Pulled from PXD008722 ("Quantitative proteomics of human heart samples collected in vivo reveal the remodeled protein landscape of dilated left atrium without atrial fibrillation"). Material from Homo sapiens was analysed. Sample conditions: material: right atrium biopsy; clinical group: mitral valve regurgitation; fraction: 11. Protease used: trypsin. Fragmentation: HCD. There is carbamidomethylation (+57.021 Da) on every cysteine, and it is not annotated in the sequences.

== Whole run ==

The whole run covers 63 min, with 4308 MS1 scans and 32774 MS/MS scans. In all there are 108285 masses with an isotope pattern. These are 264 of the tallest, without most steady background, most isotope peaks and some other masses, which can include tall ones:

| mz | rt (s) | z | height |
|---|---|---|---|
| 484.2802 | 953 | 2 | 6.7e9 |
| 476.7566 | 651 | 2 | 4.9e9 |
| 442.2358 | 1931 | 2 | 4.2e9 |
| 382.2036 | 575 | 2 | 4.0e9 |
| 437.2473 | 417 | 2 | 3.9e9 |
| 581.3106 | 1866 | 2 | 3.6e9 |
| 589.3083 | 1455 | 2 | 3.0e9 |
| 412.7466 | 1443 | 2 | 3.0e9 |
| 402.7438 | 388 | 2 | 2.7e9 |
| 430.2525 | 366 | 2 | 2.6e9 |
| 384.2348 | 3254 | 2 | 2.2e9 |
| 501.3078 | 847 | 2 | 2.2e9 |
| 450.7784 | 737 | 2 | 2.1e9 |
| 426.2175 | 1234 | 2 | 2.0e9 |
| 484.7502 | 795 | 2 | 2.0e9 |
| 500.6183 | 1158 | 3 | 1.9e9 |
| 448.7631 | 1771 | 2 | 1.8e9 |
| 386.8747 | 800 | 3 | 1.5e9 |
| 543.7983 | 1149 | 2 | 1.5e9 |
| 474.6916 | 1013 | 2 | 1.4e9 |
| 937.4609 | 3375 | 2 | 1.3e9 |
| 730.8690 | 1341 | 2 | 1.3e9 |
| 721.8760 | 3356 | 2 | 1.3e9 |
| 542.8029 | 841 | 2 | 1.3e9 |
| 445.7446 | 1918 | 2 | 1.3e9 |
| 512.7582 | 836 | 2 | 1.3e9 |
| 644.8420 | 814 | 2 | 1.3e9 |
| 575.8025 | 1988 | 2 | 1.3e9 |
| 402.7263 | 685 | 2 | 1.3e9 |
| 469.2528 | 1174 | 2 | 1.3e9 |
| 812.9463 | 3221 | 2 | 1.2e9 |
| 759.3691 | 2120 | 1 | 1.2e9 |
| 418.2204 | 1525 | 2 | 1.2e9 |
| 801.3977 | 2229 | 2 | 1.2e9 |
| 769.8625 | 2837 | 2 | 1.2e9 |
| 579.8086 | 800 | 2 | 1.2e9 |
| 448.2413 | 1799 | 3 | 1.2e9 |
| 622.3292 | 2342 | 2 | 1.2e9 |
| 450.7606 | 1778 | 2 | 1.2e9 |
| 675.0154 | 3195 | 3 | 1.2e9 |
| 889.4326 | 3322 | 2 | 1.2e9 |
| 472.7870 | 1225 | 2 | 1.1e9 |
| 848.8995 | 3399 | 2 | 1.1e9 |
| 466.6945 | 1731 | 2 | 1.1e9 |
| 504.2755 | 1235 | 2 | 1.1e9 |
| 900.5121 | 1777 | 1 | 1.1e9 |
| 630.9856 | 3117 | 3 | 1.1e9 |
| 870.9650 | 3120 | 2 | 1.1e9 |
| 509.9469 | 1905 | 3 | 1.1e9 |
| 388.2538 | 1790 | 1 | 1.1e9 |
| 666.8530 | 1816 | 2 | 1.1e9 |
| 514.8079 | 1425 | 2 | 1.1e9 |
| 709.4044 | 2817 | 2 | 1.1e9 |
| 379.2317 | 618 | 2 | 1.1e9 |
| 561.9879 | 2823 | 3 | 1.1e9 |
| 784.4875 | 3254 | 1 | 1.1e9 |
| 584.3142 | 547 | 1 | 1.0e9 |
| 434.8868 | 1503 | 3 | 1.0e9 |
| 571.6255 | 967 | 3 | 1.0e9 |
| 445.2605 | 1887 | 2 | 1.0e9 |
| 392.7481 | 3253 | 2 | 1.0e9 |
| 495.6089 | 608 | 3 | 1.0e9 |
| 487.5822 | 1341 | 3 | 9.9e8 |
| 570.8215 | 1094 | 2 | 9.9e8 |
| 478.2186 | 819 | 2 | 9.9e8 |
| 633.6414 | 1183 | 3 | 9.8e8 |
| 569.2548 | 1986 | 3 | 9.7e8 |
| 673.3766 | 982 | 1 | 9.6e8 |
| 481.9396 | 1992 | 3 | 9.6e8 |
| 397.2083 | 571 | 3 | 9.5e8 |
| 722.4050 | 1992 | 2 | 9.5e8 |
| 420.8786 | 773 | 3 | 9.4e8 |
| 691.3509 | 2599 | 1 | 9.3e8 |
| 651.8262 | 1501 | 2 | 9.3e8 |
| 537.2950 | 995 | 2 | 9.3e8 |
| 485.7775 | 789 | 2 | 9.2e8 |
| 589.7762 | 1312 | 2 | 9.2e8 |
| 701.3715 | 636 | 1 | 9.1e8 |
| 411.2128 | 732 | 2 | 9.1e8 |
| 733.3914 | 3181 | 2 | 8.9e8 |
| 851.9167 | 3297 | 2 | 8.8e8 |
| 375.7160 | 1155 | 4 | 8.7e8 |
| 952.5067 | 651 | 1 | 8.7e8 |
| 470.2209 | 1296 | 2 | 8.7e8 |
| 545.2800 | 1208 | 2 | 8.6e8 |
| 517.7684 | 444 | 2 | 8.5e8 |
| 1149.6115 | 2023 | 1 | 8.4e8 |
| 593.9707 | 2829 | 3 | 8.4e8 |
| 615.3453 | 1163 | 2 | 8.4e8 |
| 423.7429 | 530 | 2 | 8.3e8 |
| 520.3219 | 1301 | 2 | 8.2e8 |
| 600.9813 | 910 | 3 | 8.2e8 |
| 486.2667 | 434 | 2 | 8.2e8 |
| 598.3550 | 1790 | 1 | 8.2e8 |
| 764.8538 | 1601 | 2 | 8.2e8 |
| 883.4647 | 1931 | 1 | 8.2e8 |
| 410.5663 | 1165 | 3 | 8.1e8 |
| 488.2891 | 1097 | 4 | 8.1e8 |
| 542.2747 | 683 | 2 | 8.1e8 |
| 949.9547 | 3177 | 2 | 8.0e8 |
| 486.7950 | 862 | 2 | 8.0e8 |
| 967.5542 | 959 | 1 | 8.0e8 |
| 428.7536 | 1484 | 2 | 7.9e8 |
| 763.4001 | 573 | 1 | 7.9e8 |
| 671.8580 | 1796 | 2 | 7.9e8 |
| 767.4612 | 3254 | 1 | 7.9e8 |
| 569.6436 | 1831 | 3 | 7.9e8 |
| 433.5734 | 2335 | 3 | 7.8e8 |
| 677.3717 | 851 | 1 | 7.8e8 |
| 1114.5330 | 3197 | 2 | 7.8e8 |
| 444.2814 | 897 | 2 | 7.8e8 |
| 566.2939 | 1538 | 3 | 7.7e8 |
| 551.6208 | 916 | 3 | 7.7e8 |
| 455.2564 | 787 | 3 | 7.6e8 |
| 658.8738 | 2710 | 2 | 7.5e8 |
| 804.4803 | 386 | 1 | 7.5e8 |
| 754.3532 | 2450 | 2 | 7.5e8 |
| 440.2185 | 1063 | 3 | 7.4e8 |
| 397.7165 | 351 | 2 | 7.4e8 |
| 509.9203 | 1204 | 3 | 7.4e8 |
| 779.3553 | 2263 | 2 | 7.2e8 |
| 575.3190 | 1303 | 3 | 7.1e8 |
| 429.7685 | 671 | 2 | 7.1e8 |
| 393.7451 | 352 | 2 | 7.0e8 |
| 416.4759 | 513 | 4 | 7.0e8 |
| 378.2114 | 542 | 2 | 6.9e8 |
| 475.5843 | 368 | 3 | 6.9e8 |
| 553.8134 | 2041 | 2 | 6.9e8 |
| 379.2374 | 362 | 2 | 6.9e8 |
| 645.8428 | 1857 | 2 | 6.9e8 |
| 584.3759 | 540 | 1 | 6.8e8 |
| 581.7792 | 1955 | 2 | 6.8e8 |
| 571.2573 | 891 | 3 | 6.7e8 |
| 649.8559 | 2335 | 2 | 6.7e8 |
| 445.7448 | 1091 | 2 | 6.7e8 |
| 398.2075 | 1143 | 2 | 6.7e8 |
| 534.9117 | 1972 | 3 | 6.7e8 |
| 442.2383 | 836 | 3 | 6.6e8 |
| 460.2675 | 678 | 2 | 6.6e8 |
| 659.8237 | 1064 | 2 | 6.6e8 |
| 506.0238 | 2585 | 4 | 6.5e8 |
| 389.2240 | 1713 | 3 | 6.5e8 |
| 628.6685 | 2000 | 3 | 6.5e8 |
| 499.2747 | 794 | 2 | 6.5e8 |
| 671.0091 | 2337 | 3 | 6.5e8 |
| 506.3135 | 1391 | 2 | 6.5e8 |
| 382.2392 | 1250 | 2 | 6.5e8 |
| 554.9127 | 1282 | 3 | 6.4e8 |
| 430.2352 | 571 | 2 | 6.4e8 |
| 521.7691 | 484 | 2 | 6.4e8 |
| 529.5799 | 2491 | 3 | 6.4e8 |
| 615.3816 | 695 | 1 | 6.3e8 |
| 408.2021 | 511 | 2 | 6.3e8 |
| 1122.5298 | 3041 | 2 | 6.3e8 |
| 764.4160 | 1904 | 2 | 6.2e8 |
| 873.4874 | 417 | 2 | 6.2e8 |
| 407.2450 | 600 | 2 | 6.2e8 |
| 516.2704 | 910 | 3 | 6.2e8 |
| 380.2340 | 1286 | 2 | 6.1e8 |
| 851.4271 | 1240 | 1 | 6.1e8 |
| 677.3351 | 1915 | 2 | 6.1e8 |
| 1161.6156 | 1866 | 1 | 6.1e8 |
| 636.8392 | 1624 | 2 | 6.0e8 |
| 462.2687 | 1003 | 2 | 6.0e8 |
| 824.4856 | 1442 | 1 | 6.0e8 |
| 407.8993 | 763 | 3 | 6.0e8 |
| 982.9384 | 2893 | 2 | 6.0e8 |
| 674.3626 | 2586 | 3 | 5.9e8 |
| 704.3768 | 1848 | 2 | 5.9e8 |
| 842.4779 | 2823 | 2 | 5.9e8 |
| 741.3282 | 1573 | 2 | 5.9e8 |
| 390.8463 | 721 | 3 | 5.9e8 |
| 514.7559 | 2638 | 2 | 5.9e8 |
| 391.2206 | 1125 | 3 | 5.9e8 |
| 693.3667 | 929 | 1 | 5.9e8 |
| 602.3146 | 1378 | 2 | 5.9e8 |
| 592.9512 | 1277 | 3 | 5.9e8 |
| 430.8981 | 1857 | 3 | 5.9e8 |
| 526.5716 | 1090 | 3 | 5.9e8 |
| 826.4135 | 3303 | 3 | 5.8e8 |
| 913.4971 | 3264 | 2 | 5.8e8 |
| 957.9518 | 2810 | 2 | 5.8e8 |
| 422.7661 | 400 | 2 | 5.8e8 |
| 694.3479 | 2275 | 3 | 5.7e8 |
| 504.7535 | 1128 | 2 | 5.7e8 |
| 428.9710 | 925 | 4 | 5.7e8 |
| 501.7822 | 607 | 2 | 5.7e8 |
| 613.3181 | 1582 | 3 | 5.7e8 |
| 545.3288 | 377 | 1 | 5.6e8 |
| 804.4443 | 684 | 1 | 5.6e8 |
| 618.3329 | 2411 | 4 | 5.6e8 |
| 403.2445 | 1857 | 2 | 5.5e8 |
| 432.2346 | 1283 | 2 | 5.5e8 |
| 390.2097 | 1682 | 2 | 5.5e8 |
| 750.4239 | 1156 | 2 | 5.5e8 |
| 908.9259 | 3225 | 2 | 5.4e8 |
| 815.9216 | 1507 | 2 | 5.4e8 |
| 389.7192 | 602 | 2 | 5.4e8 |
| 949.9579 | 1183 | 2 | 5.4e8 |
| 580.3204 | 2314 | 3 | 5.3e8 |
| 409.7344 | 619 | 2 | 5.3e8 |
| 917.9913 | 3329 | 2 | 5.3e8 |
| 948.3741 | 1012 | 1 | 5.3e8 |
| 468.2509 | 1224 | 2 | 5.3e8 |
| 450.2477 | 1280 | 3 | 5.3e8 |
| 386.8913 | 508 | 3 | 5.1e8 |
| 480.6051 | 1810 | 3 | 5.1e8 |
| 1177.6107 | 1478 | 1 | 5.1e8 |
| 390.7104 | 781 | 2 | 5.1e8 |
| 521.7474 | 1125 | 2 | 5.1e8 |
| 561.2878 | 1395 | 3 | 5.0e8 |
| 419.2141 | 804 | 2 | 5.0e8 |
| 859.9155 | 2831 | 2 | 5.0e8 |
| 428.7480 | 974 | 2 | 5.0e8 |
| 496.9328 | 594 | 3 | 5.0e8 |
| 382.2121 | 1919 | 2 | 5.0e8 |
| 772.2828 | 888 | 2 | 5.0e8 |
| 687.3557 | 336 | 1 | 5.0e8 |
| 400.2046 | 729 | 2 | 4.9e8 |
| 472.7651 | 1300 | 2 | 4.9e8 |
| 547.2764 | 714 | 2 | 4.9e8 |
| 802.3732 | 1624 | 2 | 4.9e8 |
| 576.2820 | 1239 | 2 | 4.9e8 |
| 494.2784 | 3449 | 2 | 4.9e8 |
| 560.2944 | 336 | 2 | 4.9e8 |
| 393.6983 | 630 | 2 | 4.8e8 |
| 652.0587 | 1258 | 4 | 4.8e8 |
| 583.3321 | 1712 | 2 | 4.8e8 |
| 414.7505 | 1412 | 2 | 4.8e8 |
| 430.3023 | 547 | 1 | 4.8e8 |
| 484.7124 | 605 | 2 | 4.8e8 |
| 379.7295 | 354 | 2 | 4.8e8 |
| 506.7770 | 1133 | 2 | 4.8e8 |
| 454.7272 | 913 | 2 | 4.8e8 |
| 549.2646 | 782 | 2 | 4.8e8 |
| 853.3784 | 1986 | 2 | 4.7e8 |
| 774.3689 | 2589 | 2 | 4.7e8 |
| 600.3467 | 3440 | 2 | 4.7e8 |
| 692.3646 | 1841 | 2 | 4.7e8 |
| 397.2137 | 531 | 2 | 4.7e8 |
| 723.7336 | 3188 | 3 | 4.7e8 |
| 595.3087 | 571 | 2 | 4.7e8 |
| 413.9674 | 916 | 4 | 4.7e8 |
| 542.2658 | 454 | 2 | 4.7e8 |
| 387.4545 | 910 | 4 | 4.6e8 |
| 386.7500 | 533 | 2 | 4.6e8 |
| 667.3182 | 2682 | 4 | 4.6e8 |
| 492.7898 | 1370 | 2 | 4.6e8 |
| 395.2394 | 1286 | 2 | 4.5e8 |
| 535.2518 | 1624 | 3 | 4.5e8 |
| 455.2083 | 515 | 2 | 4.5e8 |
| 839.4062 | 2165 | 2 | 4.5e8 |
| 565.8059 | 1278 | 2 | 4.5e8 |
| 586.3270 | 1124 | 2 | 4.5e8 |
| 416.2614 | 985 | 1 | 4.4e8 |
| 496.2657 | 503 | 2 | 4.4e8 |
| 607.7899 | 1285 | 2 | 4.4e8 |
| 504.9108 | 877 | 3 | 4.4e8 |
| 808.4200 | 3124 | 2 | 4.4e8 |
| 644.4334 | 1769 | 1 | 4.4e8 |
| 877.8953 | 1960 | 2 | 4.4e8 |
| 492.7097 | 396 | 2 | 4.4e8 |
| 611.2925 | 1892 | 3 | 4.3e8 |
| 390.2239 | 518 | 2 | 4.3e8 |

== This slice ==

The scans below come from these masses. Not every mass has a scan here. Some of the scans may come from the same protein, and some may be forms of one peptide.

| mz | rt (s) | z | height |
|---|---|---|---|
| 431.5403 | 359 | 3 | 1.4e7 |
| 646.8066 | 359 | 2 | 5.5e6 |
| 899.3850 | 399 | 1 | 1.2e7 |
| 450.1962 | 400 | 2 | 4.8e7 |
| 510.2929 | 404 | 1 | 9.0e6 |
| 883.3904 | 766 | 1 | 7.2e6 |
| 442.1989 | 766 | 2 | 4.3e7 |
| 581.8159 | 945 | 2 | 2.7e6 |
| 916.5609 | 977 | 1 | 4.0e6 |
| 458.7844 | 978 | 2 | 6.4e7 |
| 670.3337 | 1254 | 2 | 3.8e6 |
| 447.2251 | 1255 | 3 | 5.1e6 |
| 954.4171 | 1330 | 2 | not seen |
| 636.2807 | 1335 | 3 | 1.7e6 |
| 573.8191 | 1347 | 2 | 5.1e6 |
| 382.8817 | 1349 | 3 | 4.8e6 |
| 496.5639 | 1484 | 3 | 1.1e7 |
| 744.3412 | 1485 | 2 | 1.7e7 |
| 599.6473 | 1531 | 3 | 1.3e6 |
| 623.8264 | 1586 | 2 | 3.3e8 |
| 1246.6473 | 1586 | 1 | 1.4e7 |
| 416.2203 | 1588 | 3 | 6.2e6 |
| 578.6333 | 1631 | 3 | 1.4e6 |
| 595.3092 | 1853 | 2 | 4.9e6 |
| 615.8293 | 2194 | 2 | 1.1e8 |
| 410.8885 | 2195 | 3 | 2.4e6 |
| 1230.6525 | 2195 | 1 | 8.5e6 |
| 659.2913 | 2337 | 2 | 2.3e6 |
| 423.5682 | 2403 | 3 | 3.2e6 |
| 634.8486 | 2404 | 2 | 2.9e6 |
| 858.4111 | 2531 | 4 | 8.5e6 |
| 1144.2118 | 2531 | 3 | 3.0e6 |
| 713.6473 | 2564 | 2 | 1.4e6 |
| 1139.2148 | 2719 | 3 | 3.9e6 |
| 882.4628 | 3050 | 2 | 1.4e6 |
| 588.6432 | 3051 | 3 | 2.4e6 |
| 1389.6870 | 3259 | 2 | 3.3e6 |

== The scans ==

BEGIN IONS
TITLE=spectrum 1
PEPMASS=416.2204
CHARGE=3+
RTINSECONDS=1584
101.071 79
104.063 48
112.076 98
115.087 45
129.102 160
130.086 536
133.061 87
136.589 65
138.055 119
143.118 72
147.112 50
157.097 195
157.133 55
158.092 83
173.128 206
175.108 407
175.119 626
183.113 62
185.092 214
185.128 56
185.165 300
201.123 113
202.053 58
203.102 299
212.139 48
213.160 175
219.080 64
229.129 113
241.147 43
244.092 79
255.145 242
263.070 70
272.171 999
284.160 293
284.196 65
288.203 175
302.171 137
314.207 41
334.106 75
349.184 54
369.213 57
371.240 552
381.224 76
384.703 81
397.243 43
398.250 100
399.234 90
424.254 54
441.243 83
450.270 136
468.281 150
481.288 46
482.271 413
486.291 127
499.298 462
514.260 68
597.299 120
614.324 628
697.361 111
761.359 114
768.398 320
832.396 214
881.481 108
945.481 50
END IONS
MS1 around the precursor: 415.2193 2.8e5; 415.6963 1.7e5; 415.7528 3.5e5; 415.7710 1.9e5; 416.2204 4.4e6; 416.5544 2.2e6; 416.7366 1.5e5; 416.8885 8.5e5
Peptide: TTVLAM(ox)DQVPR
Confidence: confident
Source protein: NAD(P) transhydrogenase, mitochondrial (NNT, Q13423)
Explained peaks:
ion	m/z
y1	175.12
y2	272.17
y2^2	136.59
y3	371.24
y4	499.30
y5	614.32
y6	761.36
y7	832.40
y8	945.48
b2	203.10
b3	302.17
b5	486.29
y1-17	158.09
y2-17	255.15
y4-18	481.29
y4-17	482.27
y5-17	597.30
y6-64	697.36
y7-64	768.40
y8-64	881.48
y9-17^2	514.26
b2-18	185.09
b3-18	284.16
b4-18	397.24
b5-18	468.28
a2	175.11
int. LA-28	157.13
int. TV-28	173.13
int. TV-18	183.11
int. LA	185.13
int. VL-28	185.17
int. TV	201.12
int. VL	213.16
int. AM(ox)	219.08
int. DQ	244.09
int. M(ox)D	263.07
int. VLA	284.20
int. TVL	314.21
int. AM(ox)D	334.11
Imm-Q	101.07

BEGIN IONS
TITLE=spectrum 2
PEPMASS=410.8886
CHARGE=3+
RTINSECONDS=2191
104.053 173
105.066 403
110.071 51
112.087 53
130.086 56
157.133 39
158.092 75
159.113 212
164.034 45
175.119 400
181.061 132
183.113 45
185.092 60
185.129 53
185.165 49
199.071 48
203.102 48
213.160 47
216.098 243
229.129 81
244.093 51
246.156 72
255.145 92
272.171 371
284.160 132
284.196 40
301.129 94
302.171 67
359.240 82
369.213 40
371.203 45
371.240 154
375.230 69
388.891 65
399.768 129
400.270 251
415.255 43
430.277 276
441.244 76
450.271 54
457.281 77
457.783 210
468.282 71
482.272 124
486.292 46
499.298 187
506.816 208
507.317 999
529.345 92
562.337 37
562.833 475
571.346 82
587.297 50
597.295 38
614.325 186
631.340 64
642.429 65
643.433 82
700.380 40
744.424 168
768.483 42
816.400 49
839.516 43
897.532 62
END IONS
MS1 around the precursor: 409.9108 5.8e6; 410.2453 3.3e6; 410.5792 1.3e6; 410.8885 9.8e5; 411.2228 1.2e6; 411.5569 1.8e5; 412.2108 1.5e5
Relative to scan 1, the neutral mass is about 16.00 Da lighter. Shared peaks include scan 1's b2, b3, b5, y1, y2, y3, y4 and y5. Shifted by that mass: that scan's y7 to 816.40.
Peptide: TTVLAMDQVPR
Confidence: confident
Source protein: NAD(P) transhydrogenase, mitochondrial (NNT, Q13423)
Explained peaks:
ion	m/z
y1	175.12
y2	272.17
y3	371.24
y4	499.30
y5	614.33
y7	816.40
b2	203.10
b3	302.17
b4	415.26
b5	486.29
y1-17	158.09
y2-17	255.15
y4-17	482.27
y5-17	597.30
b2-18	185.09
b3-18	284.16
b5-18	468.28
int. VLA	284.20
Imm-M	104.05
Imm-R-17	112.09
Probable second peptide in the scan: SQVDRLVALAR (3+, m/z 409.91): b2 216.10, y2 246.16, y3 359.24, y4 430.28, y5 529.35, y6 642.43

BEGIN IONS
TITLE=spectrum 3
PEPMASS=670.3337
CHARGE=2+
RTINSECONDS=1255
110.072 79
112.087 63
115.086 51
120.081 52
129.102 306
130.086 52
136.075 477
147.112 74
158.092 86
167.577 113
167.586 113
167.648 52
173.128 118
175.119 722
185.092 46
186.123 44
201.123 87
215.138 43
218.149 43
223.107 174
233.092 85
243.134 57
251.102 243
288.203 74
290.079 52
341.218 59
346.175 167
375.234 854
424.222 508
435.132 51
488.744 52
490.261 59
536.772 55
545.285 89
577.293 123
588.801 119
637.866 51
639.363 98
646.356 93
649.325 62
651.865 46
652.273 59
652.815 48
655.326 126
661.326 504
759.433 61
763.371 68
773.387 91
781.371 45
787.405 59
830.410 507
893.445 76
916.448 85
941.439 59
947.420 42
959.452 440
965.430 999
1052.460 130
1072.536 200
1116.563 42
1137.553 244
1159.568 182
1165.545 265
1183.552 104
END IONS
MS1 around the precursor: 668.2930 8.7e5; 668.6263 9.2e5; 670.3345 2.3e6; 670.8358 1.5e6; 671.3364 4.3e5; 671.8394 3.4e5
Peptide: YSLEGGRSDSLR
Confidence: confident
Source protein: Ankyrin-2 (ANK2, Q01484)
Explained peaks:
ion	m/z
y1	175.12
y2	288.20
y3	375.23
y4	490.26
y5	577.29
y8^2	424.22
y9^2	488.74
y10^2	545.29
y11^2	588.80
b2	251.10
b7	763.37
b9	965.43
b10	1052.46
b11	1165.55
y1-17	158.09
y7-17	773.39
y8-17	830.41
y9-17	959.45
y10-17	1072.54
y10-17^2	536.77
y11-17	1159.57
b2-18	233.09
b3-18	346.18
b9-18	947.42
a2	223.11
a11	1137.55
precursor-18^2	661.33
int. SL-28	173.13
int. SL	201.12
int. LE-28	215.14
int. LE	243.13
Imm-R-17	112.09
Imm-Y	136.08

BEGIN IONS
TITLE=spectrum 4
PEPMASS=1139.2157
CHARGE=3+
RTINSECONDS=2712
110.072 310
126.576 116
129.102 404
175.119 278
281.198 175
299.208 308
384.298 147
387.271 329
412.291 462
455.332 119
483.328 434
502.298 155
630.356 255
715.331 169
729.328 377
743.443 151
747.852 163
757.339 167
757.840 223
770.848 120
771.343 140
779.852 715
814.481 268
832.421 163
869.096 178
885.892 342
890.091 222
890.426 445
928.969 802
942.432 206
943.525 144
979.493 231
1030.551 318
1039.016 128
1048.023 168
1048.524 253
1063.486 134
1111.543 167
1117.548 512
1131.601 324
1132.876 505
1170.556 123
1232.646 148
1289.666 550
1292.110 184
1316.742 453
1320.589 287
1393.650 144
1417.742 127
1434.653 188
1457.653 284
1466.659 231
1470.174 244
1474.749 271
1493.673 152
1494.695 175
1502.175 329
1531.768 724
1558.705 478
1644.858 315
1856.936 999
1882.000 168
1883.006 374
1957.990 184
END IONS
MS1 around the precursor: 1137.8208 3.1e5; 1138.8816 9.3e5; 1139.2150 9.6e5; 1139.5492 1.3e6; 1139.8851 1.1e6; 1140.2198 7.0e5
Peptide: KAVLASM(ox)DNENMHTPDIGGQGTTSEAIQDVIR as its M+1 isotope
Confidence: confident
Source protein: Isocitrate dehydrogenase [NAD] subunit gamma, mitochondrial (IDH3G, P51553)
Explained peaks:
ion	m/z
y1	175.12
y3	387.27
y4	502.30
y5	630.36
y6	743.44
y7	814.48
y8	943.53
y9	1030.55
y10	1131.60
y11	1232.65
y12	1289.67
y14	1474.75
y15	1531.77
y16	1644.86
y18	1856.94
y18^2	928.97
y19	1957.99
y19^2	979.49
y20^2	1048.02
y22^2	1170.56
y24^2	1292.11
y27^2	1466.66
y28^2	1502.18
b3	299.21
b4	412.29
b5	483.33
b8	832.42
b12	1320.59
b13	1457.65
b13^2	729.33
b14	1558.71
b14^2	779.85
b16^2	885.89
b17^2	942.43
b20^2	1063.49
y20-18^2	1039.02
y27-64^2	1434.65
y28-64^2	1470.17
y28-17^2	1493.67
b3-18	281.20
b13-64	1393.65
b14-64	1494.70
b14-18^2	770.85
b14-17^2	771.34
a4	384.30
a5	455.33
precursor-64^3	1117.55
precursor-18^3	1132.88
Imm-H	110.07
y20^2 M+1	1048.52

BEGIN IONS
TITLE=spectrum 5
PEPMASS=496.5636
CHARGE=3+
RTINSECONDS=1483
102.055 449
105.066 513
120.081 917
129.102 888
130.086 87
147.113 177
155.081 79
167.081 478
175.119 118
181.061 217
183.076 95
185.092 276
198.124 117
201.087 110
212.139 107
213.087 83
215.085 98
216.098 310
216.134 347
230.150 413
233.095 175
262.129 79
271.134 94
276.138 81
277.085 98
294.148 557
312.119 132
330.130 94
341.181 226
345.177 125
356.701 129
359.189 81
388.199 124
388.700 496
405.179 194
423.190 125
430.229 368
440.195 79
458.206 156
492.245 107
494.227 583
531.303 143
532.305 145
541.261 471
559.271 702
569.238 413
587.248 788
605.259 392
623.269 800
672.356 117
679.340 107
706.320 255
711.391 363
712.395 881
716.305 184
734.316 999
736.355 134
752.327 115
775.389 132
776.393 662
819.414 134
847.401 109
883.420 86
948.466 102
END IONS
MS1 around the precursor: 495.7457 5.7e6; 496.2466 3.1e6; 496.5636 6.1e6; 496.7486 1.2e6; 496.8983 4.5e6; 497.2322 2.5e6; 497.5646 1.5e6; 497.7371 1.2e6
Peptide: EMSKEFIEAEM(ox)K
Confidence: confident
Source protein: NAD(P) transhydrogenase, mitochondrial (NNT, Q13423)
Explained peaks:
ion	m/z
y1	147.11
y2	294.15
y3	423.19
y4	494.23
y5	623.27
y6	736.36
y7	883.42
b5	605.26
b6	752.33
y1-18	129.10
y1-17	130.09
y2-64	230.15
y2-18	276.14
y3-64	359.19
y3-18	405.18
y4-64	430.23
y5-64	559.27
y6-64	672.36
y8-64	948.47
b4-18	458.21
b5-18	587.25
b6-18	734.32
b7-18	847.40
a1	102.06
a2	233.10
int. EAE-18	312.12
int. EAE	330.13
int. SKE	345.18
int. SKEF	492.25
Imm-F	120.08

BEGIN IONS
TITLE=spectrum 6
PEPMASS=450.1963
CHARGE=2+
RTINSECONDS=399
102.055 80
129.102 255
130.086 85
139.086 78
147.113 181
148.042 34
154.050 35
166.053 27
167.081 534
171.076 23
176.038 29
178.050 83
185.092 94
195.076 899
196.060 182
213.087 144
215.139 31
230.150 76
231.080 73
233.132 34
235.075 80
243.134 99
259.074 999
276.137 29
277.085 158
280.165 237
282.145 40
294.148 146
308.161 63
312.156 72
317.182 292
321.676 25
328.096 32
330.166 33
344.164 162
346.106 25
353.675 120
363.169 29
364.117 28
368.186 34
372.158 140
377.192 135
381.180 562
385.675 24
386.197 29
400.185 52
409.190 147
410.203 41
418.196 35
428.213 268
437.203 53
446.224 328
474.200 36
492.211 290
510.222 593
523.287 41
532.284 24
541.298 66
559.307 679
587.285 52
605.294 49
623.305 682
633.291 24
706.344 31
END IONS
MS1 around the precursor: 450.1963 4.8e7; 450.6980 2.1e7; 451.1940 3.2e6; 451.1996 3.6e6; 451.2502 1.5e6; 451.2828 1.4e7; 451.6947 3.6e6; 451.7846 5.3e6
Peptide: EM(ox)IESM(ox)K
Confidence: confident
Source protein: NAD(P) transhydrogenase, mitochondrial (NNT, Q13423)
Explained peaks:
ion	m/z
y1	147.11
y2	294.15
y3	381.18
y4	510.22
y5	623.31
y5^2	312.16
y6^2	385.68
b2	277.09
y1-18	129.10
y1-17	130.09
y2-64	230.15
y2-18	276.14
y3-64	317.18
y3-18	363.17
y4-64	446.22
y4-18	492.21
y5-64	559.31
y5-18	605.29
y6-64	706.34
y6-64^2	353.68
b2-64	213.09
b2-18	259.07
b3-18	372.16
a1	102.06
precursor-64^2	418.20
int. IE-28	215.14
int. SM(ox)	235.08
int. IE	243.13
int. IES	330.17
int. ESM(ox)-18	346.11
int. ESM(ox)	364.12

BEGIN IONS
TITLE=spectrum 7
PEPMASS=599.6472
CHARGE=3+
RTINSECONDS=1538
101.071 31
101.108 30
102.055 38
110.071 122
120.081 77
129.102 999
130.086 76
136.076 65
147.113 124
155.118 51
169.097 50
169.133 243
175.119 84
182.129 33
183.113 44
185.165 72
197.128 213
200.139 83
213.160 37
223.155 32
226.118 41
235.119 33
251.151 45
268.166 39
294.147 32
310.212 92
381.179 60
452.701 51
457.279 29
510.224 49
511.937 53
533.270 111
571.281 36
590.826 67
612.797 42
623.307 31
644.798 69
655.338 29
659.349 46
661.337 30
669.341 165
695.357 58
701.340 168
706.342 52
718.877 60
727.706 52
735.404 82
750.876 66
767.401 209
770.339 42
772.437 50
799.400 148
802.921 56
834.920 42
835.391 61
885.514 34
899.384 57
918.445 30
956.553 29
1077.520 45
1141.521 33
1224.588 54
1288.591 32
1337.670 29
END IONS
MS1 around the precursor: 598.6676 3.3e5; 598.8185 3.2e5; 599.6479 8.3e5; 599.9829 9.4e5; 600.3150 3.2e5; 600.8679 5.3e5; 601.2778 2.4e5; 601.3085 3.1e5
Compared with scan 6, this peptide measures about 897.54 Da heavier. Recurring here: scan 6's y1, y2, y3, y4 and y5.
Peptide: KAPVLFNKEM(ox)IESM(ox)K
Confidence: confident
Source protein: NAD(P) transhydrogenase, mitochondrial (NNT, Q13423)
Explained peaks:
ion	m/z
y1	147.11
y2	294.15
y3	381.18
y4	510.22
y5	623.31
y6	770.34
y7	899.38
y9	1141.52
y10	1288.59
y10^2	644.80
y11^2	701.34
y12^2	750.88
y13^2	799.40
y13^3	533.27
y14^2	834.92
b2	200.14
y1-18	129.10
y1-17	130.09
y6-64	706.34
y7-64	835.39
y9-64	1077.52
y10-64	1224.59
y10-64^2	612.80
y11-64	1337.67
y11-64^2	669.34
y12-64^2	718.88
y13-64^2	767.40
y14-64^2	802.92
b2-18	182.13
b2-17	183.11
a1	101.11
int. APV	268.17
int. PVL	310.21
int. PVLF	457.28
Imm-E	102.06
Imm-F	120.08

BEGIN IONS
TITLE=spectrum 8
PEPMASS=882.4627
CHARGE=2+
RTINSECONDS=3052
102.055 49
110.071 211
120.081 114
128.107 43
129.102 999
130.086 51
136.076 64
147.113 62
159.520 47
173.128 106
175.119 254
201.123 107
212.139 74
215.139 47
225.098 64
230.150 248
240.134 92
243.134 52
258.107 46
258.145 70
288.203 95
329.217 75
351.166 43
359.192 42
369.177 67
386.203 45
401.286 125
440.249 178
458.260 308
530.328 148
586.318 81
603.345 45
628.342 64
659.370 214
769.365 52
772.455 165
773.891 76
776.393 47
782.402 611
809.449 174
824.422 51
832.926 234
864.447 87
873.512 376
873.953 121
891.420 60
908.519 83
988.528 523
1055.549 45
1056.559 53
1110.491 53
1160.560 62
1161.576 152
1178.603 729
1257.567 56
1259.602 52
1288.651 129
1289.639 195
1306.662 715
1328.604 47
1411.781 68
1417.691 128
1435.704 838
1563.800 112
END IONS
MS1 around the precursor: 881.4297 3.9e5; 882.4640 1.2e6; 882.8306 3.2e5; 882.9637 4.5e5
Peptide: VTKEQW(kyn)DTIEELIR
Confidence: fairly confident
Source protein: 2,4-dienoyl-CoA reductase [(3E)-enoyl-CoA-producing], mitochondrial (DECR1, Q16698)
Explained peaks:
ion	m/z
y1	175.12
y2	288.20
y3	401.29
y4	530.33
y5	659.37
y6	772.46
y8	988.53
y9	1178.60
y10	1306.66
y11	1435.70
y12	1563.80
y12^2	782.40
y13^2	832.93
b2	201.12
b3	329.22
b4	458.26
b5	586.32
b6	776.39
b7	891.42
y9-17	1161.58
y10-18	1288.65
y10-17	1289.64
y11-18	1417.69
y12-17^2	773.89
y13-17^2	824.42
b4-18	440.25
a2	173.13
precursor-17^2	873.95
int. TK-18	212.14
int. TI	215.14
int. TK	230.15
int. KE-18	240.13
int. IE	243.13
int. EQ	258.11
int. KE	258.15
int. TKE	359.19
int. KEQ	386.20
Imm-E	102.06

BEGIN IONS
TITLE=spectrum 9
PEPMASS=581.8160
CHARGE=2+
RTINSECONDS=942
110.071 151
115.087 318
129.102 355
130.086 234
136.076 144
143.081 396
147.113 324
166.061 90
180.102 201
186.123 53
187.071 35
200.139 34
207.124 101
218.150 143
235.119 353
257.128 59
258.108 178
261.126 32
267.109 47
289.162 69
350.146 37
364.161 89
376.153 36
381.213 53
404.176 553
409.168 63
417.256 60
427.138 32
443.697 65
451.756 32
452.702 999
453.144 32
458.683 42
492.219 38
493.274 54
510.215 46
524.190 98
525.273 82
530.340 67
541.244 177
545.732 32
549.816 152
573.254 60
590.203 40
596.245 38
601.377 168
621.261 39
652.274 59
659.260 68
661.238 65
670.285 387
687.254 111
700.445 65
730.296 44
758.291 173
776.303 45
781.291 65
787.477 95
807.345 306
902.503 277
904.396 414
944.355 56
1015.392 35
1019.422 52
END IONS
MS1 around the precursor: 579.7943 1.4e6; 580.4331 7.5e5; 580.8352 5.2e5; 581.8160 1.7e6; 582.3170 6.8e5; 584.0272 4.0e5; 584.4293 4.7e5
Peptide: LM(ox)DSVALKGGR
Confidence: fairly confident
Source protein: CXXC motif containing zinc binding protein (CZIB, Q9NWV4)
Explained peaks:
ion	m/z
y3	289.16
y4	417.26
y5	530.34
y6	601.38
y7	700.45
y8	787.48
y9	902.50
y9^2	451.76
y10^2	525.27
b2	261.13
b3	376.15
y10-64^2	493.27
precursor-64^2	549.82

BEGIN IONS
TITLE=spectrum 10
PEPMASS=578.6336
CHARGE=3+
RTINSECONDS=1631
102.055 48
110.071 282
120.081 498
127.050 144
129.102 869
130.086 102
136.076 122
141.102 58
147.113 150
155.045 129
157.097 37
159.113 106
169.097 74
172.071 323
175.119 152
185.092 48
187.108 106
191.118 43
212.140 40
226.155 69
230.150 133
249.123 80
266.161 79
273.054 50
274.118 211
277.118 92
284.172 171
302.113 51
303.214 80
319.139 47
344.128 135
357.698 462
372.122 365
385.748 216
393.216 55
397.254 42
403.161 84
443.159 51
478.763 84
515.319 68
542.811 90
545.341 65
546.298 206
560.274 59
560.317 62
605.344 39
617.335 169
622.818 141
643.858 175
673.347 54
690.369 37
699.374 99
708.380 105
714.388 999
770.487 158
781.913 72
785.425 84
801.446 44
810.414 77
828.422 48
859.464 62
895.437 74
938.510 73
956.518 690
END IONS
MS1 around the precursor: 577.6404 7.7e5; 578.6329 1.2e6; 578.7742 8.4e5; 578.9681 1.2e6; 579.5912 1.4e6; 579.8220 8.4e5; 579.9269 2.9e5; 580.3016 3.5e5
Peptide: GNFETTKPGELYIHK
Confidence: confident
Source protein: NAD(P) transhydrogenase, mitochondrial (NNT, Q13423)
Explained peaks:
ion	m/z
y1	147.11
y2	284.17
y3	397.25
y4	560.32
y7	859.46
y8	956.52
y8^2	478.76
y9^2	542.81
y11^2	643.86
y12^2	708.38
y13^2	781.91
b2	172.07
b3	319.14
y1-18	129.10
y1-17	130.09
y2-18	266.16
y6-17	785.43
y6-17^2	393.22
y8-18	938.51
y12-18^2	699.37
b2-17	155.05
b3-17	302.11
int. PGELY	560.27
Imm-E	102.06
Imm-H	110.07
Imm-F	120.08
Imm-Y	136.08

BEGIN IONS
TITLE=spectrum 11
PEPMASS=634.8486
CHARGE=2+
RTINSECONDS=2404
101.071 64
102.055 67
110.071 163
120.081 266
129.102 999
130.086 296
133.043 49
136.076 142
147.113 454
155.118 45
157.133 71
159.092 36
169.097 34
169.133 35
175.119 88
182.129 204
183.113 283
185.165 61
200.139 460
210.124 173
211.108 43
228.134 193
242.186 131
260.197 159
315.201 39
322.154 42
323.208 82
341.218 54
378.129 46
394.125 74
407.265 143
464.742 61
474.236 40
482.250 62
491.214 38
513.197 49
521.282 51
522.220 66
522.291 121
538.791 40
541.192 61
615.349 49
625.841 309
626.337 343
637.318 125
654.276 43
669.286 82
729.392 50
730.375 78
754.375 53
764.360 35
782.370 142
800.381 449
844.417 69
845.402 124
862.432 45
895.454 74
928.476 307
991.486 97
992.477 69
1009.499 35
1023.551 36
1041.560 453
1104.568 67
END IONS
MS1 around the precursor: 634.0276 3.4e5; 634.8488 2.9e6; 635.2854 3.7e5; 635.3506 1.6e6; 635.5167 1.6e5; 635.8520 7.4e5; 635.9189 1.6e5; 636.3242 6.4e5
Peptide: QVLKYDDFLK
Confidence: confident
Source protein: Rho GTPase-activating protein 1 (ARHGAP1, Q07960)
Explained peaks:
ion	m/z
y1	147.11
y2	260.20
y3	407.27
y4	522.29
y5	637.32
y6	800.38
y7	928.48
y7^2	464.74
y8	1041.56
y8^2	521.28
b2	228.13
b3	341.22
b7	862.43
b8	1009.50
y1-18	129.10
y1-17	130.09
y2-18	242.19
y6-18	782.37
y8-18	1023.55
b2-18	210.12
b2-17	211.11
b3-18	323.21
b5-17	615.35
b6-18	729.39
b6-17	730.38
b7-18	844.42
b7-17	845.40
b8-18	991.49
b8-17	992.48
b9-18	1104.57
a1	101.07
a2	200.14
precursor-18^2	625.84
precursor-17^2	626.34
int. DDF	378.13
int. YDD	394.13
int. DDFL	491.21
int. KYDD	522.22
int. YDDF	541.19
Imm-F	120.08
Imm-Y	136.08

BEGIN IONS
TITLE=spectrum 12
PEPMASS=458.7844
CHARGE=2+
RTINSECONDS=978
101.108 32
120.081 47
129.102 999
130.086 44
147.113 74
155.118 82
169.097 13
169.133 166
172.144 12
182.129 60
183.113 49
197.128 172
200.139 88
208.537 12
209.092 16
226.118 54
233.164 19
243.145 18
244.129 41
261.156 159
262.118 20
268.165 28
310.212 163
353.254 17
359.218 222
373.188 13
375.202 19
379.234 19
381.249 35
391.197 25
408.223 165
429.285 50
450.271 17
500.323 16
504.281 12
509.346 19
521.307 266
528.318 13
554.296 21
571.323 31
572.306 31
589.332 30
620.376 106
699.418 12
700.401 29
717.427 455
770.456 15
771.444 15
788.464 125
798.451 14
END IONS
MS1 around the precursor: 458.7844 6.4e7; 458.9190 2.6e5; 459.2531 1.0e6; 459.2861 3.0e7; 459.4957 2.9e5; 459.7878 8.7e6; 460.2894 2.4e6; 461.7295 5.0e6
Against scan 7, the neutral mass is about 880.37 Da lighter. The peaks in common include that scan's b2 and y1. Shifted by that mass, divided by the ion's charge: scan 7's y9 to 261.16 (y2 here), y10 to 408.22 (y3 here), y13^2 to 359.22 (y6^2 here).
Peptide: KAPVLFNK
Confidence: confident
Source protein: NAD(P) transhydrogenase, mitochondrial (NNT, Q13423)
Explained peaks:
ion	m/z
y1	147.11
y2	261.16
y3	408.22
y4	521.31
y5	620.38
y6	717.43
y6^2	359.22
y7	788.46
b2	200.14
b5	509.35
b7	770.46
y1-18	129.10
y1-17	130.09
y2-18	243.15
y2-17	244.13
y3-17	391.20
y4-17	504.28
y6-17	700.40
y7-17	771.44
b2-18	182.13
b2-17	183.11
b4-17	379.23
a1	101.11
a2	172.14
precursor-17^2	450.27
int. AP	169.10
int. PV-28	169.13
int. PV	197.13
int. FN	262.12
int. APV	268.17
int. PVL	310.21
int. LFN	375.20
int. APVL	381.25
int. PVLFN	571.32
Imm-F	120.08

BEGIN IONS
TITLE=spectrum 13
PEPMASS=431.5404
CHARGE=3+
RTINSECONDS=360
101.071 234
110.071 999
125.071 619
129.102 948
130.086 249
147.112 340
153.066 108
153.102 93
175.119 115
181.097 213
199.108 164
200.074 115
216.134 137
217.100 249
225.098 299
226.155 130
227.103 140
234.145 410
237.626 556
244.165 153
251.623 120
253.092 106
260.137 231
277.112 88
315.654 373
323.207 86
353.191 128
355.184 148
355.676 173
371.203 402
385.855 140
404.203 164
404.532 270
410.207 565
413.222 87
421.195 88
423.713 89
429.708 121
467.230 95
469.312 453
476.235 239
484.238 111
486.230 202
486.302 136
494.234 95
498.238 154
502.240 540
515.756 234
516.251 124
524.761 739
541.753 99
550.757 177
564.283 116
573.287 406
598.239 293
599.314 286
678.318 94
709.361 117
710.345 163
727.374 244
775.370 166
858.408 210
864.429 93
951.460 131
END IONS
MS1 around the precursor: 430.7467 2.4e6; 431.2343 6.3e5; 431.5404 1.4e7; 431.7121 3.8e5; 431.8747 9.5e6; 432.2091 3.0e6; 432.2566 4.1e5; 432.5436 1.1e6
Peptide: M(ox)PPSHQLDHSK
Confidence: confident
Source protein: Rho GTPase-activating protein 1 (ARHGAP1, Q07960)
Explained peaks:
ion	m/z
y1	147.11
y2	234.15
y3	371.20
y4	486.23
y5	599.31
y6	727.37
y7	864.43
y8	951.46
y8^2	476.24
y9^2	524.76
y10^2	573.29
y1-18	129.10
y1-17	130.09
y2-18	216.13
y3-18	353.19
y6-18	709.36
y6-17	710.35
y6-18^2	355.18
y6-17^2	355.68
y7-18^2	423.71
y8-18^2	467.23
y9-18^2	515.76
y9-17^2	516.25
y10-18^2	564.28
b2-64	181.10
b5-64	502.24
b8-64	858.41
a2	217.10
precursor-64^3	410.21
int. SH	225.10
int. DH	253.09
int. HQLD	494.23
int. PSHQLD	678.32
Imm-Q	101.07
Imm-H	110.07

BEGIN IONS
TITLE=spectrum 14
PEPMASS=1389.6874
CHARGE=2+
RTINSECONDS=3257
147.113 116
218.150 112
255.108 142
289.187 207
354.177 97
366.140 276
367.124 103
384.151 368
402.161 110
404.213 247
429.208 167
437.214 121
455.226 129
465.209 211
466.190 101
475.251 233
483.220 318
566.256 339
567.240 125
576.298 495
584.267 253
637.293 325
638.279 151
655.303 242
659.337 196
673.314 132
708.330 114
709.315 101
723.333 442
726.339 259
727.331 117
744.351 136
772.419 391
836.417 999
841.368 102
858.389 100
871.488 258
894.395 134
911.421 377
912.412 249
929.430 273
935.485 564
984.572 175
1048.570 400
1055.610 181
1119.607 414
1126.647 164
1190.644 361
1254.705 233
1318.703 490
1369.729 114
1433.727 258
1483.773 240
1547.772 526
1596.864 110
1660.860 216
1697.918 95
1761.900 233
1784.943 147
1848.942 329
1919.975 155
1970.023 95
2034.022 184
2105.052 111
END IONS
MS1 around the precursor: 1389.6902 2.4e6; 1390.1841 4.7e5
Peptide: unassigned

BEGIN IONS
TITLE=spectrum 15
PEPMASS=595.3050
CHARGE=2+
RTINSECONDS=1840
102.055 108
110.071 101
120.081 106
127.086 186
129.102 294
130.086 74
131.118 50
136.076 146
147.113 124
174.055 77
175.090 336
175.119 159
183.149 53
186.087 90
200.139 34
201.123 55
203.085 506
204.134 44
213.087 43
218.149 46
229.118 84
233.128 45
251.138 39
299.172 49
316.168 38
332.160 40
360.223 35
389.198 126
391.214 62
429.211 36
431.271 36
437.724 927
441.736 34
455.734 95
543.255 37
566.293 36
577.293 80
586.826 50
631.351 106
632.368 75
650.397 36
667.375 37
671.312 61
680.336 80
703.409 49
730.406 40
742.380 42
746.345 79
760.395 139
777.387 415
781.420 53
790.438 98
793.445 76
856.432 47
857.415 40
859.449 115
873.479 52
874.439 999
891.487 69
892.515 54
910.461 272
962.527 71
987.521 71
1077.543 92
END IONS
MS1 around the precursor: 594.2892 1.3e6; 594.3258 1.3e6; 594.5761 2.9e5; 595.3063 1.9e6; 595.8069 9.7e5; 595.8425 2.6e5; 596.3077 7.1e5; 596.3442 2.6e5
Peptide: AMLPPNSFQGK
Confidence: confident
Source protein: 2,4-dienoyl-CoA reductase [(3E)-enoyl-CoA-producing], mitochondrial (DECR1, Q16698)
Explained peaks:
ion	m/z
y1	147.11
y2	204.13
y5	566.29
y6	680.34
y7	777.39
y7^2	389.20
y8	874.44
y8^2	437.72
y9	987.52
b2	203.09
b3	316.17
y1-18	129.10
y1-17	130.09
y6-17^2	332.16
y8-18	856.43
y8-17	857.42
y8-17^2	429.21
a2	175.09
int. QG	186.09
int. PPNSF	543.26
int. PPNSFQ	671.31
Imm-F	120.08
Probable second peptide in the scan: IDATSASVLASR (2+, m/z 595.82): y1 175.12, b2 229.12, y6 632.37, y7 703.41, y8 790.44, y9 891.49, y10 962.53

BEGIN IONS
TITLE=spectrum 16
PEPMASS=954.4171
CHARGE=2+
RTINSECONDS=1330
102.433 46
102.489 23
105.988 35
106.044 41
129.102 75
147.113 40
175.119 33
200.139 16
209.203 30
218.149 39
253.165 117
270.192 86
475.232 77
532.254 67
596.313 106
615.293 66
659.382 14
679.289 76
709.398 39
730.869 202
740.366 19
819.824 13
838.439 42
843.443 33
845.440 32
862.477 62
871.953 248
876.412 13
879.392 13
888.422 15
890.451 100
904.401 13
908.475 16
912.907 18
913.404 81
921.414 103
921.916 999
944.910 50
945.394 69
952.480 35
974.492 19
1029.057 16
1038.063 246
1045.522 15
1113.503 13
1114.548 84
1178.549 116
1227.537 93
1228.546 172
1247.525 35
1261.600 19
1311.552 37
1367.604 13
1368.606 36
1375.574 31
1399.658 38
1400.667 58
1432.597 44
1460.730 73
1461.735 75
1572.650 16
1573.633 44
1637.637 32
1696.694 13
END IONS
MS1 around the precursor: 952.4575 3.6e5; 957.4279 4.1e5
Peptide: LRPNDIENCDM(ox)GPCAK as its M+2 isotope
Confidence: confident
Source protein: Thrombospondin type-1 domain-containing protein 4 (THSD4, Q6ZMP0)
Explained peaks:
ion	m/z
y1	147.11
y2	218.15
y4	475.23
y5	532.25
y6	679.29
b2	270.19
b5	596.31
b6	709.40
b7	838.44
b8	952.48
b10	1227.54
y1-18	129.10
y2-18	200.14
y6-64	615.29
b2-17	253.17
b12-64	1367.60
precursor-64^2	921.41
precursor-64^2 M+1	921.92
b10 M+1	1228.55
b12-64 M+1	1368.61

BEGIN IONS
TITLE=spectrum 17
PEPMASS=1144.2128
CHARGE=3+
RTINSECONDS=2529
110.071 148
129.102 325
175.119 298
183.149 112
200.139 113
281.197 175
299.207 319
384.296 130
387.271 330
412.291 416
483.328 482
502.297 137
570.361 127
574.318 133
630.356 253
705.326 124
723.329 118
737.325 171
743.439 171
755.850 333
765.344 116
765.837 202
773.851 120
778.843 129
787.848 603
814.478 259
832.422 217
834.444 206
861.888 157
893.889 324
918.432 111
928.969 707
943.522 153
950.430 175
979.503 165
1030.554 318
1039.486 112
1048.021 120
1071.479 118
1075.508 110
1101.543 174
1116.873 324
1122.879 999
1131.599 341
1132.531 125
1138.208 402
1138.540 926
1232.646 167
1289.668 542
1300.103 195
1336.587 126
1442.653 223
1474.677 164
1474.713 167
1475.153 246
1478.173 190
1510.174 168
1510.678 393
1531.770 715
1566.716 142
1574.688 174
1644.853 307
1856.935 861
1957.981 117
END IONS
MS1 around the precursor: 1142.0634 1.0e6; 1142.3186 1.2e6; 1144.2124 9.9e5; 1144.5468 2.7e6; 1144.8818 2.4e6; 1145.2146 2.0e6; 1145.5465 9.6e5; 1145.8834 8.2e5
Peptide: KAVLASM(ox)DNENM(ox)HTPDIGGQGTTSEAIQDVIR
Confidence: confident
Source protein: Isocitrate dehydrogenase [NAD] subunit gamma, mitochondrial (IDH3G, P51553)
Explained peaks:
ion	m/z
y1	175.12
y3	387.27
y4	502.30
y5	630.36
y6	743.44
y7	814.48
y8	943.52
y9	1030.55
y10	1131.60
y11	1232.65
y12	1289.67
y15	1531.77
y16	1644.85
y18	1856.94
y18^2	928.97
y19	1957.98
y19^2	979.50
y20^2	1048.02
y24^2	1300.10
y28^2	1510.17
y29^2	1566.72
b2	200.14
b3	299.21
b4	412.29
b5	483.33
b6	570.36
b8	832.42
b10	1075.51
b12	1336.59
b13^2	737.33
b14	1574.69
b14^2	787.85
b16^2	893.89
b17^2	950.43
b20^2	1071.48
y28-64^2	1478.17
b3-18	281.20
b14-18^2	778.84
a4	384.30
precursor-64^3	1122.88
precursor-18^3	1138.21
precursor-17^3	1138.54
Imm-H	110.07
y28^2 M+1	1510.68

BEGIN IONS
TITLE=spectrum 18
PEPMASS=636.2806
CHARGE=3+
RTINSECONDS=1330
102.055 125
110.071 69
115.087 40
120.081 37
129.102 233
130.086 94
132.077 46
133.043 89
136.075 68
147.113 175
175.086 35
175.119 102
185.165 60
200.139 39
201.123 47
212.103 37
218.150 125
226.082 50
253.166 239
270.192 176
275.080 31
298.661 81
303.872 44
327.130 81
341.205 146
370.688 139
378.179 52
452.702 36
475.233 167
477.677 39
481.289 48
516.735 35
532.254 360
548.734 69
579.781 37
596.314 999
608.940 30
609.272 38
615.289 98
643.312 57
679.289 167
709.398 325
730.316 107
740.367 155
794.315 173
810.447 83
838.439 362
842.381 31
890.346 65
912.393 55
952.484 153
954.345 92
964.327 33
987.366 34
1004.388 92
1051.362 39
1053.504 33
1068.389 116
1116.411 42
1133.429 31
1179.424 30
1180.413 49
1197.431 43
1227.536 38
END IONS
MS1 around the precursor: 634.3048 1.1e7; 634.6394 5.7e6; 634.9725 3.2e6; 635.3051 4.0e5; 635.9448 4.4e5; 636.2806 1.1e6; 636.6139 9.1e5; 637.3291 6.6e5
Peptide: LRPNDIENCDM(ox)GPCAK as its M+1 isotope
Confidence: confident
Source protein: Thrombospondin type-1 domain-containing protein 4 (THSD4, Q6ZMP0)
Explained peaks:
ion	m/z
y1	147.11
y2	218.15
y3	378.18
y4	475.23
y5	532.25
y6	679.29
y7	794.32
y8	954.35
y8^2	477.68
y9	1068.39
y10	1197.43
b2	270.19
b4	481.29
b5	596.31
b5^2	298.66
b6	709.40
b7	838.44
b8	952.48
b10	1227.54
y1-18	129.10
y1-17	130.09
y2-18	200.14
y2-17	201.12
y6-64	615.29
y7-64	730.32
y8-64	890.35
y9-64	1004.39
y9-17	1051.36
y10-64	1133.43
y10-18	1179.42
y10-17	1180.41
b2-17	253.17
b3-18^2	175.12
a7	810.45
int. PN	212.10
int. NC	275.08
int. PND	327.13
Imm-E	102.06
Imm-C(cam)	133.04

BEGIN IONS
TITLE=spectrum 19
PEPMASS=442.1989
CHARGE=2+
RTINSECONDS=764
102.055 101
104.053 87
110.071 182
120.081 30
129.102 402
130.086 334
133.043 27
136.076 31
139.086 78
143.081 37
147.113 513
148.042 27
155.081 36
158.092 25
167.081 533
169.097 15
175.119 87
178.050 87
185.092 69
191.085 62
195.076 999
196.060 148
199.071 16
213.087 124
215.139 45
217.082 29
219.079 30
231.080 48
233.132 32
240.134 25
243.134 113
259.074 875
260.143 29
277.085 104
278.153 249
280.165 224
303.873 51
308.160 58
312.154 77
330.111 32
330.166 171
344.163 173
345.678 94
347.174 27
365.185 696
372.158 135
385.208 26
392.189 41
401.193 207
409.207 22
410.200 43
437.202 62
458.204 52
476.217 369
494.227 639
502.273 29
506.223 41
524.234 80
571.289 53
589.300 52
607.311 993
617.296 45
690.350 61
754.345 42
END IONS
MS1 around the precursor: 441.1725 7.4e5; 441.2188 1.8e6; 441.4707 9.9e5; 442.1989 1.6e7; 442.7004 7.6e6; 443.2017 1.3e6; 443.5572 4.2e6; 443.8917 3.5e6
Against scan 6, the neutral mass is about 15.99 Da lighter. Recurring here: that scan's b2 and y1. Shifted by that mass: that scan's y2 to 278.15, y3 to 365.19, y4 to 494.23, y5 to 607.31.
Peptide: EM(ox)IESMK
Confidence: confident
Source protein: NAD(P) transhydrogenase, mitochondrial (NNT, Q13423)
Explained peaks:
ion	m/z
y1	147.11
y2	278.15
y3	365.19
y4	494.23
y5	607.31
y6	754.35
b2	277.09
y1-18	129.10
y1-17	130.09
y2-18	260.14
y3-18	347.17
y4-18	476.22
y5-18	589.30
y6-64	690.35
b2-64	213.09
b2-18	259.07
b3-18	372.16
a1	102.06
precursor-64^2	410.20
int. SM-28	191.09
int. ES-18	199.07
int. IE-28	215.14
int. ES	217.08
int. SM	219.08
int. IE	243.13
int. IES-18	312.15
int. IES	330.17
Imm-M	104.05

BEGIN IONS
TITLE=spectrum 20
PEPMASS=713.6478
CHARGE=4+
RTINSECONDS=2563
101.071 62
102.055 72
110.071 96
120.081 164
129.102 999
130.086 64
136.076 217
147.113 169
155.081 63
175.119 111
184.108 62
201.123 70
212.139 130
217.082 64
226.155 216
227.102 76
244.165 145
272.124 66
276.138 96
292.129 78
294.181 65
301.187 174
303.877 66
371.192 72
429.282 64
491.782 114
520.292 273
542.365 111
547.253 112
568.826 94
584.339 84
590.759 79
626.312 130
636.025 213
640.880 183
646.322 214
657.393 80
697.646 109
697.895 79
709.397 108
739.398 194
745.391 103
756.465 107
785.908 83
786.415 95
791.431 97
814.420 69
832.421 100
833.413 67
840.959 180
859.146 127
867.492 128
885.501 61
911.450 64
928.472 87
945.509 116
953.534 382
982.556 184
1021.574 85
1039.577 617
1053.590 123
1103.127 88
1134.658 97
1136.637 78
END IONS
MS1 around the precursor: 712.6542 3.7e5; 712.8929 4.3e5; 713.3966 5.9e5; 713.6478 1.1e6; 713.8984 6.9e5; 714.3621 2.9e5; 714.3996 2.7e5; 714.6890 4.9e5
Peptide: no confident match

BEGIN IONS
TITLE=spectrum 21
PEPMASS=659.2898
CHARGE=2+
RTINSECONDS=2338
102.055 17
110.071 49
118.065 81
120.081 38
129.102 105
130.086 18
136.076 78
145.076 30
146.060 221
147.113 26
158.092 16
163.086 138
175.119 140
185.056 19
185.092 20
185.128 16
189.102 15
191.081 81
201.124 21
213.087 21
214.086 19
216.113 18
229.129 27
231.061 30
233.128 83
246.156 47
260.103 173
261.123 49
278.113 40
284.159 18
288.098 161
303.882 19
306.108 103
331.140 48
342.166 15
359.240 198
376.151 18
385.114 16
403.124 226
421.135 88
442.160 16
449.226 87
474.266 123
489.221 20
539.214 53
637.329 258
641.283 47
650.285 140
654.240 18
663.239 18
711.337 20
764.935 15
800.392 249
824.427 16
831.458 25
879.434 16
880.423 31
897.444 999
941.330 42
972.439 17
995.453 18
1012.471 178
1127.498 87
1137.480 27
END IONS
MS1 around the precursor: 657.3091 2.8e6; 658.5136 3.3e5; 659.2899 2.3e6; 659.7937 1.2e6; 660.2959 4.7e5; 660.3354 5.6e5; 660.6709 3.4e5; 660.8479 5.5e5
Peptide: W(kyn)DDPYYDIAR
Confidence: fairly confident
Source protein: Rho GTPase-activating protein 1 (ARHGAP1, Q07960)
Explained peaks:
ion	m/z
y1	175.12
y2	246.16
y3	359.24
y4	474.27
y5	637.33
y6	800.39
y7	897.44
y7^2	449.23
y8	1012.47
y9	1127.50
b2	306.11
b3	421.14
y1-17	158.09
y2-17	229.13
y7-18	879.43
y7-17	880.42
y8-17	995.45
b2-18	288.10
b3-18	403.12
b5-18	663.24
b7-18	941.33
a1	163.09
a2	278.11
precursor-18^2	650.29
int. DP-28	185.09
int. IA	185.13
int. DP	213.09
int. DD	231.06
int. PY-28	233.13
int. PY	261.12
int. DPY	376.15
int. YYD	442.16
int. DPYY	539.21
Imm-Y	136.08

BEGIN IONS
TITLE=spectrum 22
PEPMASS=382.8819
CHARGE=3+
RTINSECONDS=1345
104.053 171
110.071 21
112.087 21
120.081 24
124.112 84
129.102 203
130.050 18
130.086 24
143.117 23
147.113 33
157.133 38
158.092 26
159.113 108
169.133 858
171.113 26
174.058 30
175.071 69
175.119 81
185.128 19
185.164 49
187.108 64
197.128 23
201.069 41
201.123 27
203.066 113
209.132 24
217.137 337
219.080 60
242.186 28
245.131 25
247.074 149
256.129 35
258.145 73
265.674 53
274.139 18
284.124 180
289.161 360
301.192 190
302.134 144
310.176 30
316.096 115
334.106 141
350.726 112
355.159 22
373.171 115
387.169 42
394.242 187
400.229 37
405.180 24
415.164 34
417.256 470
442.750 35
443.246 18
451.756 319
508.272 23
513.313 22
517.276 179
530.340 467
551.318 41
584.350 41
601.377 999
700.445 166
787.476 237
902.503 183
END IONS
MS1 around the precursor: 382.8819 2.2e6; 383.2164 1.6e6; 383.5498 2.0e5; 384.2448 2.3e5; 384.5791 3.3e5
Against scan 9, this peptide measures about 15.99 Da lighter. The peaks in common include that scan's y3, y4, y5, y6, y7, y8, y9 and y9^2. Shifted by that mass, divided by the ion's charge: that scan's b2 to 245.13, y10^2 to 517.28.
Peptide: LMDSVALKGGR
Confidence: confident
Source protein: CXXC motif containing zinc binding protein (CZIB, Q9NWV4)
Explained peaks:
ion	m/z
y1	175.12
y3	289.16
y4	417.26
y4^2	209.13
y5	530.34
y5^2	265.67
y6	601.38
y6^2	301.19
y7	700.45
y7^2	350.73
y8	787.48
y8^2	394.24
y9	902.50
y9^2	451.76
y10^2	517.28
b2	245.13
y1-17	158.09
y4-17	400.23
y5-17	513.31
y6-17	584.35
y9-18^2	442.75
y9-17^2	443.25
y10-18^2	508.27
a2	217.14
int. VA-28	143.12
int. AL-28	157.13
int. SV-28	159.11
int. VA	171.11
int. DS-28	175.07
int. AL	185.13
int. SV	187.11
int. DS	203.07
int. MD-28	219.08
int. LK	242.19
int. MD	247.07
int. SVA	258.15
int. DSV-18	284.12
int. DSV	302.13
int. MDS-18	316.10
int. MDS	334.11
int. DSVA	373.17
Imm-M	104.05
Imm-R-17	112.09

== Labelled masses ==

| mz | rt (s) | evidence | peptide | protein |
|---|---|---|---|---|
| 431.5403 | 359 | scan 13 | M(ox)PPSHQLDHSK | ARHGAP1 |
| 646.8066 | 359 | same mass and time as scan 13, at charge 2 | M(ox)PPSHQLDHSK | ARHGAP1 |
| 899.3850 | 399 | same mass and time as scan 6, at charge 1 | EM(ox)IESM(ox)K | NNT |
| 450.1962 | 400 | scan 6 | EM(ox)IESM(ox)K | NNT |
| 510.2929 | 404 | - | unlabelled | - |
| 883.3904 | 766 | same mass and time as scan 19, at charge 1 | EM(ox)IESMK | NNT |
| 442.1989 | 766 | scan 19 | EM(ox)IESMK | NNT |
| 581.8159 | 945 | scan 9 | LM(ox)DSVALKGGR | CZIB |
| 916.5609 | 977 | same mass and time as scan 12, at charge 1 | KAPVLFNK | NNT |
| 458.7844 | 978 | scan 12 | KAPVLFNK | NNT |
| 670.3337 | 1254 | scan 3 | YSLEGGRSDSLR | ANK2 |
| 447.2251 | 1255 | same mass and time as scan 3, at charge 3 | YSLEGGRSDSLR | ANK2 |
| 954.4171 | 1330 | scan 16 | LRPNDIENCDM(ox)GPCAK as its M+2 isotope | THSD4 |
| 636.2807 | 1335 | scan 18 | LRPNDIENCDM(ox)GPCAK as its M+1 isotope | THSD4 |
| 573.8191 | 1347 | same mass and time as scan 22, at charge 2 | LMDSVALKGGR | CZIB |
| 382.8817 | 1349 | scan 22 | LMDSVALKGGR | CZIB |
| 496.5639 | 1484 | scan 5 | EMSKEFIEAEM(ox)K | NNT |
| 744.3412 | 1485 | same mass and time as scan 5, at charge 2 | EMSKEFIEAEM(ox)K | NNT |
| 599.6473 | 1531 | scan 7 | KAPVLFNKEM(ox)IESM(ox)K | NNT |
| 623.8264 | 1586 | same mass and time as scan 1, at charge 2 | TTVLAM(ox)DQVPR | NNT |
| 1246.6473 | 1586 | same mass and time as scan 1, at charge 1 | TTVLAM(ox)DQVPR | NNT |
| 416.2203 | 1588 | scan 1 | TTVLAM(ox)DQVPR | NNT |
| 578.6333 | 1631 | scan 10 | GNFETTKPGELYIHK | NNT |
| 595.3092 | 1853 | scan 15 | AMLPPNSFQGK | DECR1 |
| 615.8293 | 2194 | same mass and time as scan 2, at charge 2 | TTVLAMDQVPR | NNT |
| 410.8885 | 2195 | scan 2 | TTVLAMDQVPR | NNT |
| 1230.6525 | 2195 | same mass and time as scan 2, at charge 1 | TTVLAMDQVPR | NNT |
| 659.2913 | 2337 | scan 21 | W(kyn)DDPYYDIAR | ARHGAP1 |
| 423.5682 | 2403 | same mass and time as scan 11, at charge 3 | QVLKYDDFLK | ARHGAP1 |
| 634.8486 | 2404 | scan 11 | QVLKYDDFLK | ARHGAP1 |
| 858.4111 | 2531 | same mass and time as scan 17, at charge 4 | KAVLASM(ox)DNENM(ox)HTPDIGGQGTTSEAIQDVIR | IDH3G |
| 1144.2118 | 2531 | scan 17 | KAVLASM(ox)DNENM(ox)HTPDIGGQGTTSEAIQDVIR | IDH3G |
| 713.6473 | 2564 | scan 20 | unlabelled | - |
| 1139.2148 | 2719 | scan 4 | KAVLASM(ox)DNENMHTPDIGGQGTTSEAIQDVIR as its M+1 isotope | IDH3G |
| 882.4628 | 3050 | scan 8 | VTKEQW(kyn)DTIEELIR | DECR1 |
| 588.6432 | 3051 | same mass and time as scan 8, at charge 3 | VTKEQW(kyn)DTIEELIR | DECR1 |
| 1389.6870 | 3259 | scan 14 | unlabelled | - |

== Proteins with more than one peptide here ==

- Scans 1, 2, 5, 6, 7, 10, 12 and 19: 6 peptides of NAD(P) transhydrogenase, mitochondrial (NNT, Q13423). These scans cover residues 172-182, 291-302, 324-338 and 352-366 of its 1086 residues.
- Scans 8 and 15: 2 peptides of 2,4-dienoyl-CoA reductase [(3E)-enoyl-CoA-producing], mitochondrial (DECR1, Q16698). These scans cover residues 50-60 and 317-330 of its 335 residues.
- Scans 11, 13 and 21: 3 peptides of Rho GTPase-activating protein 1 (ARHGAP1, Q07960). These scans cover residues 60-69, 93-103 and 209-218 of its 439 residues.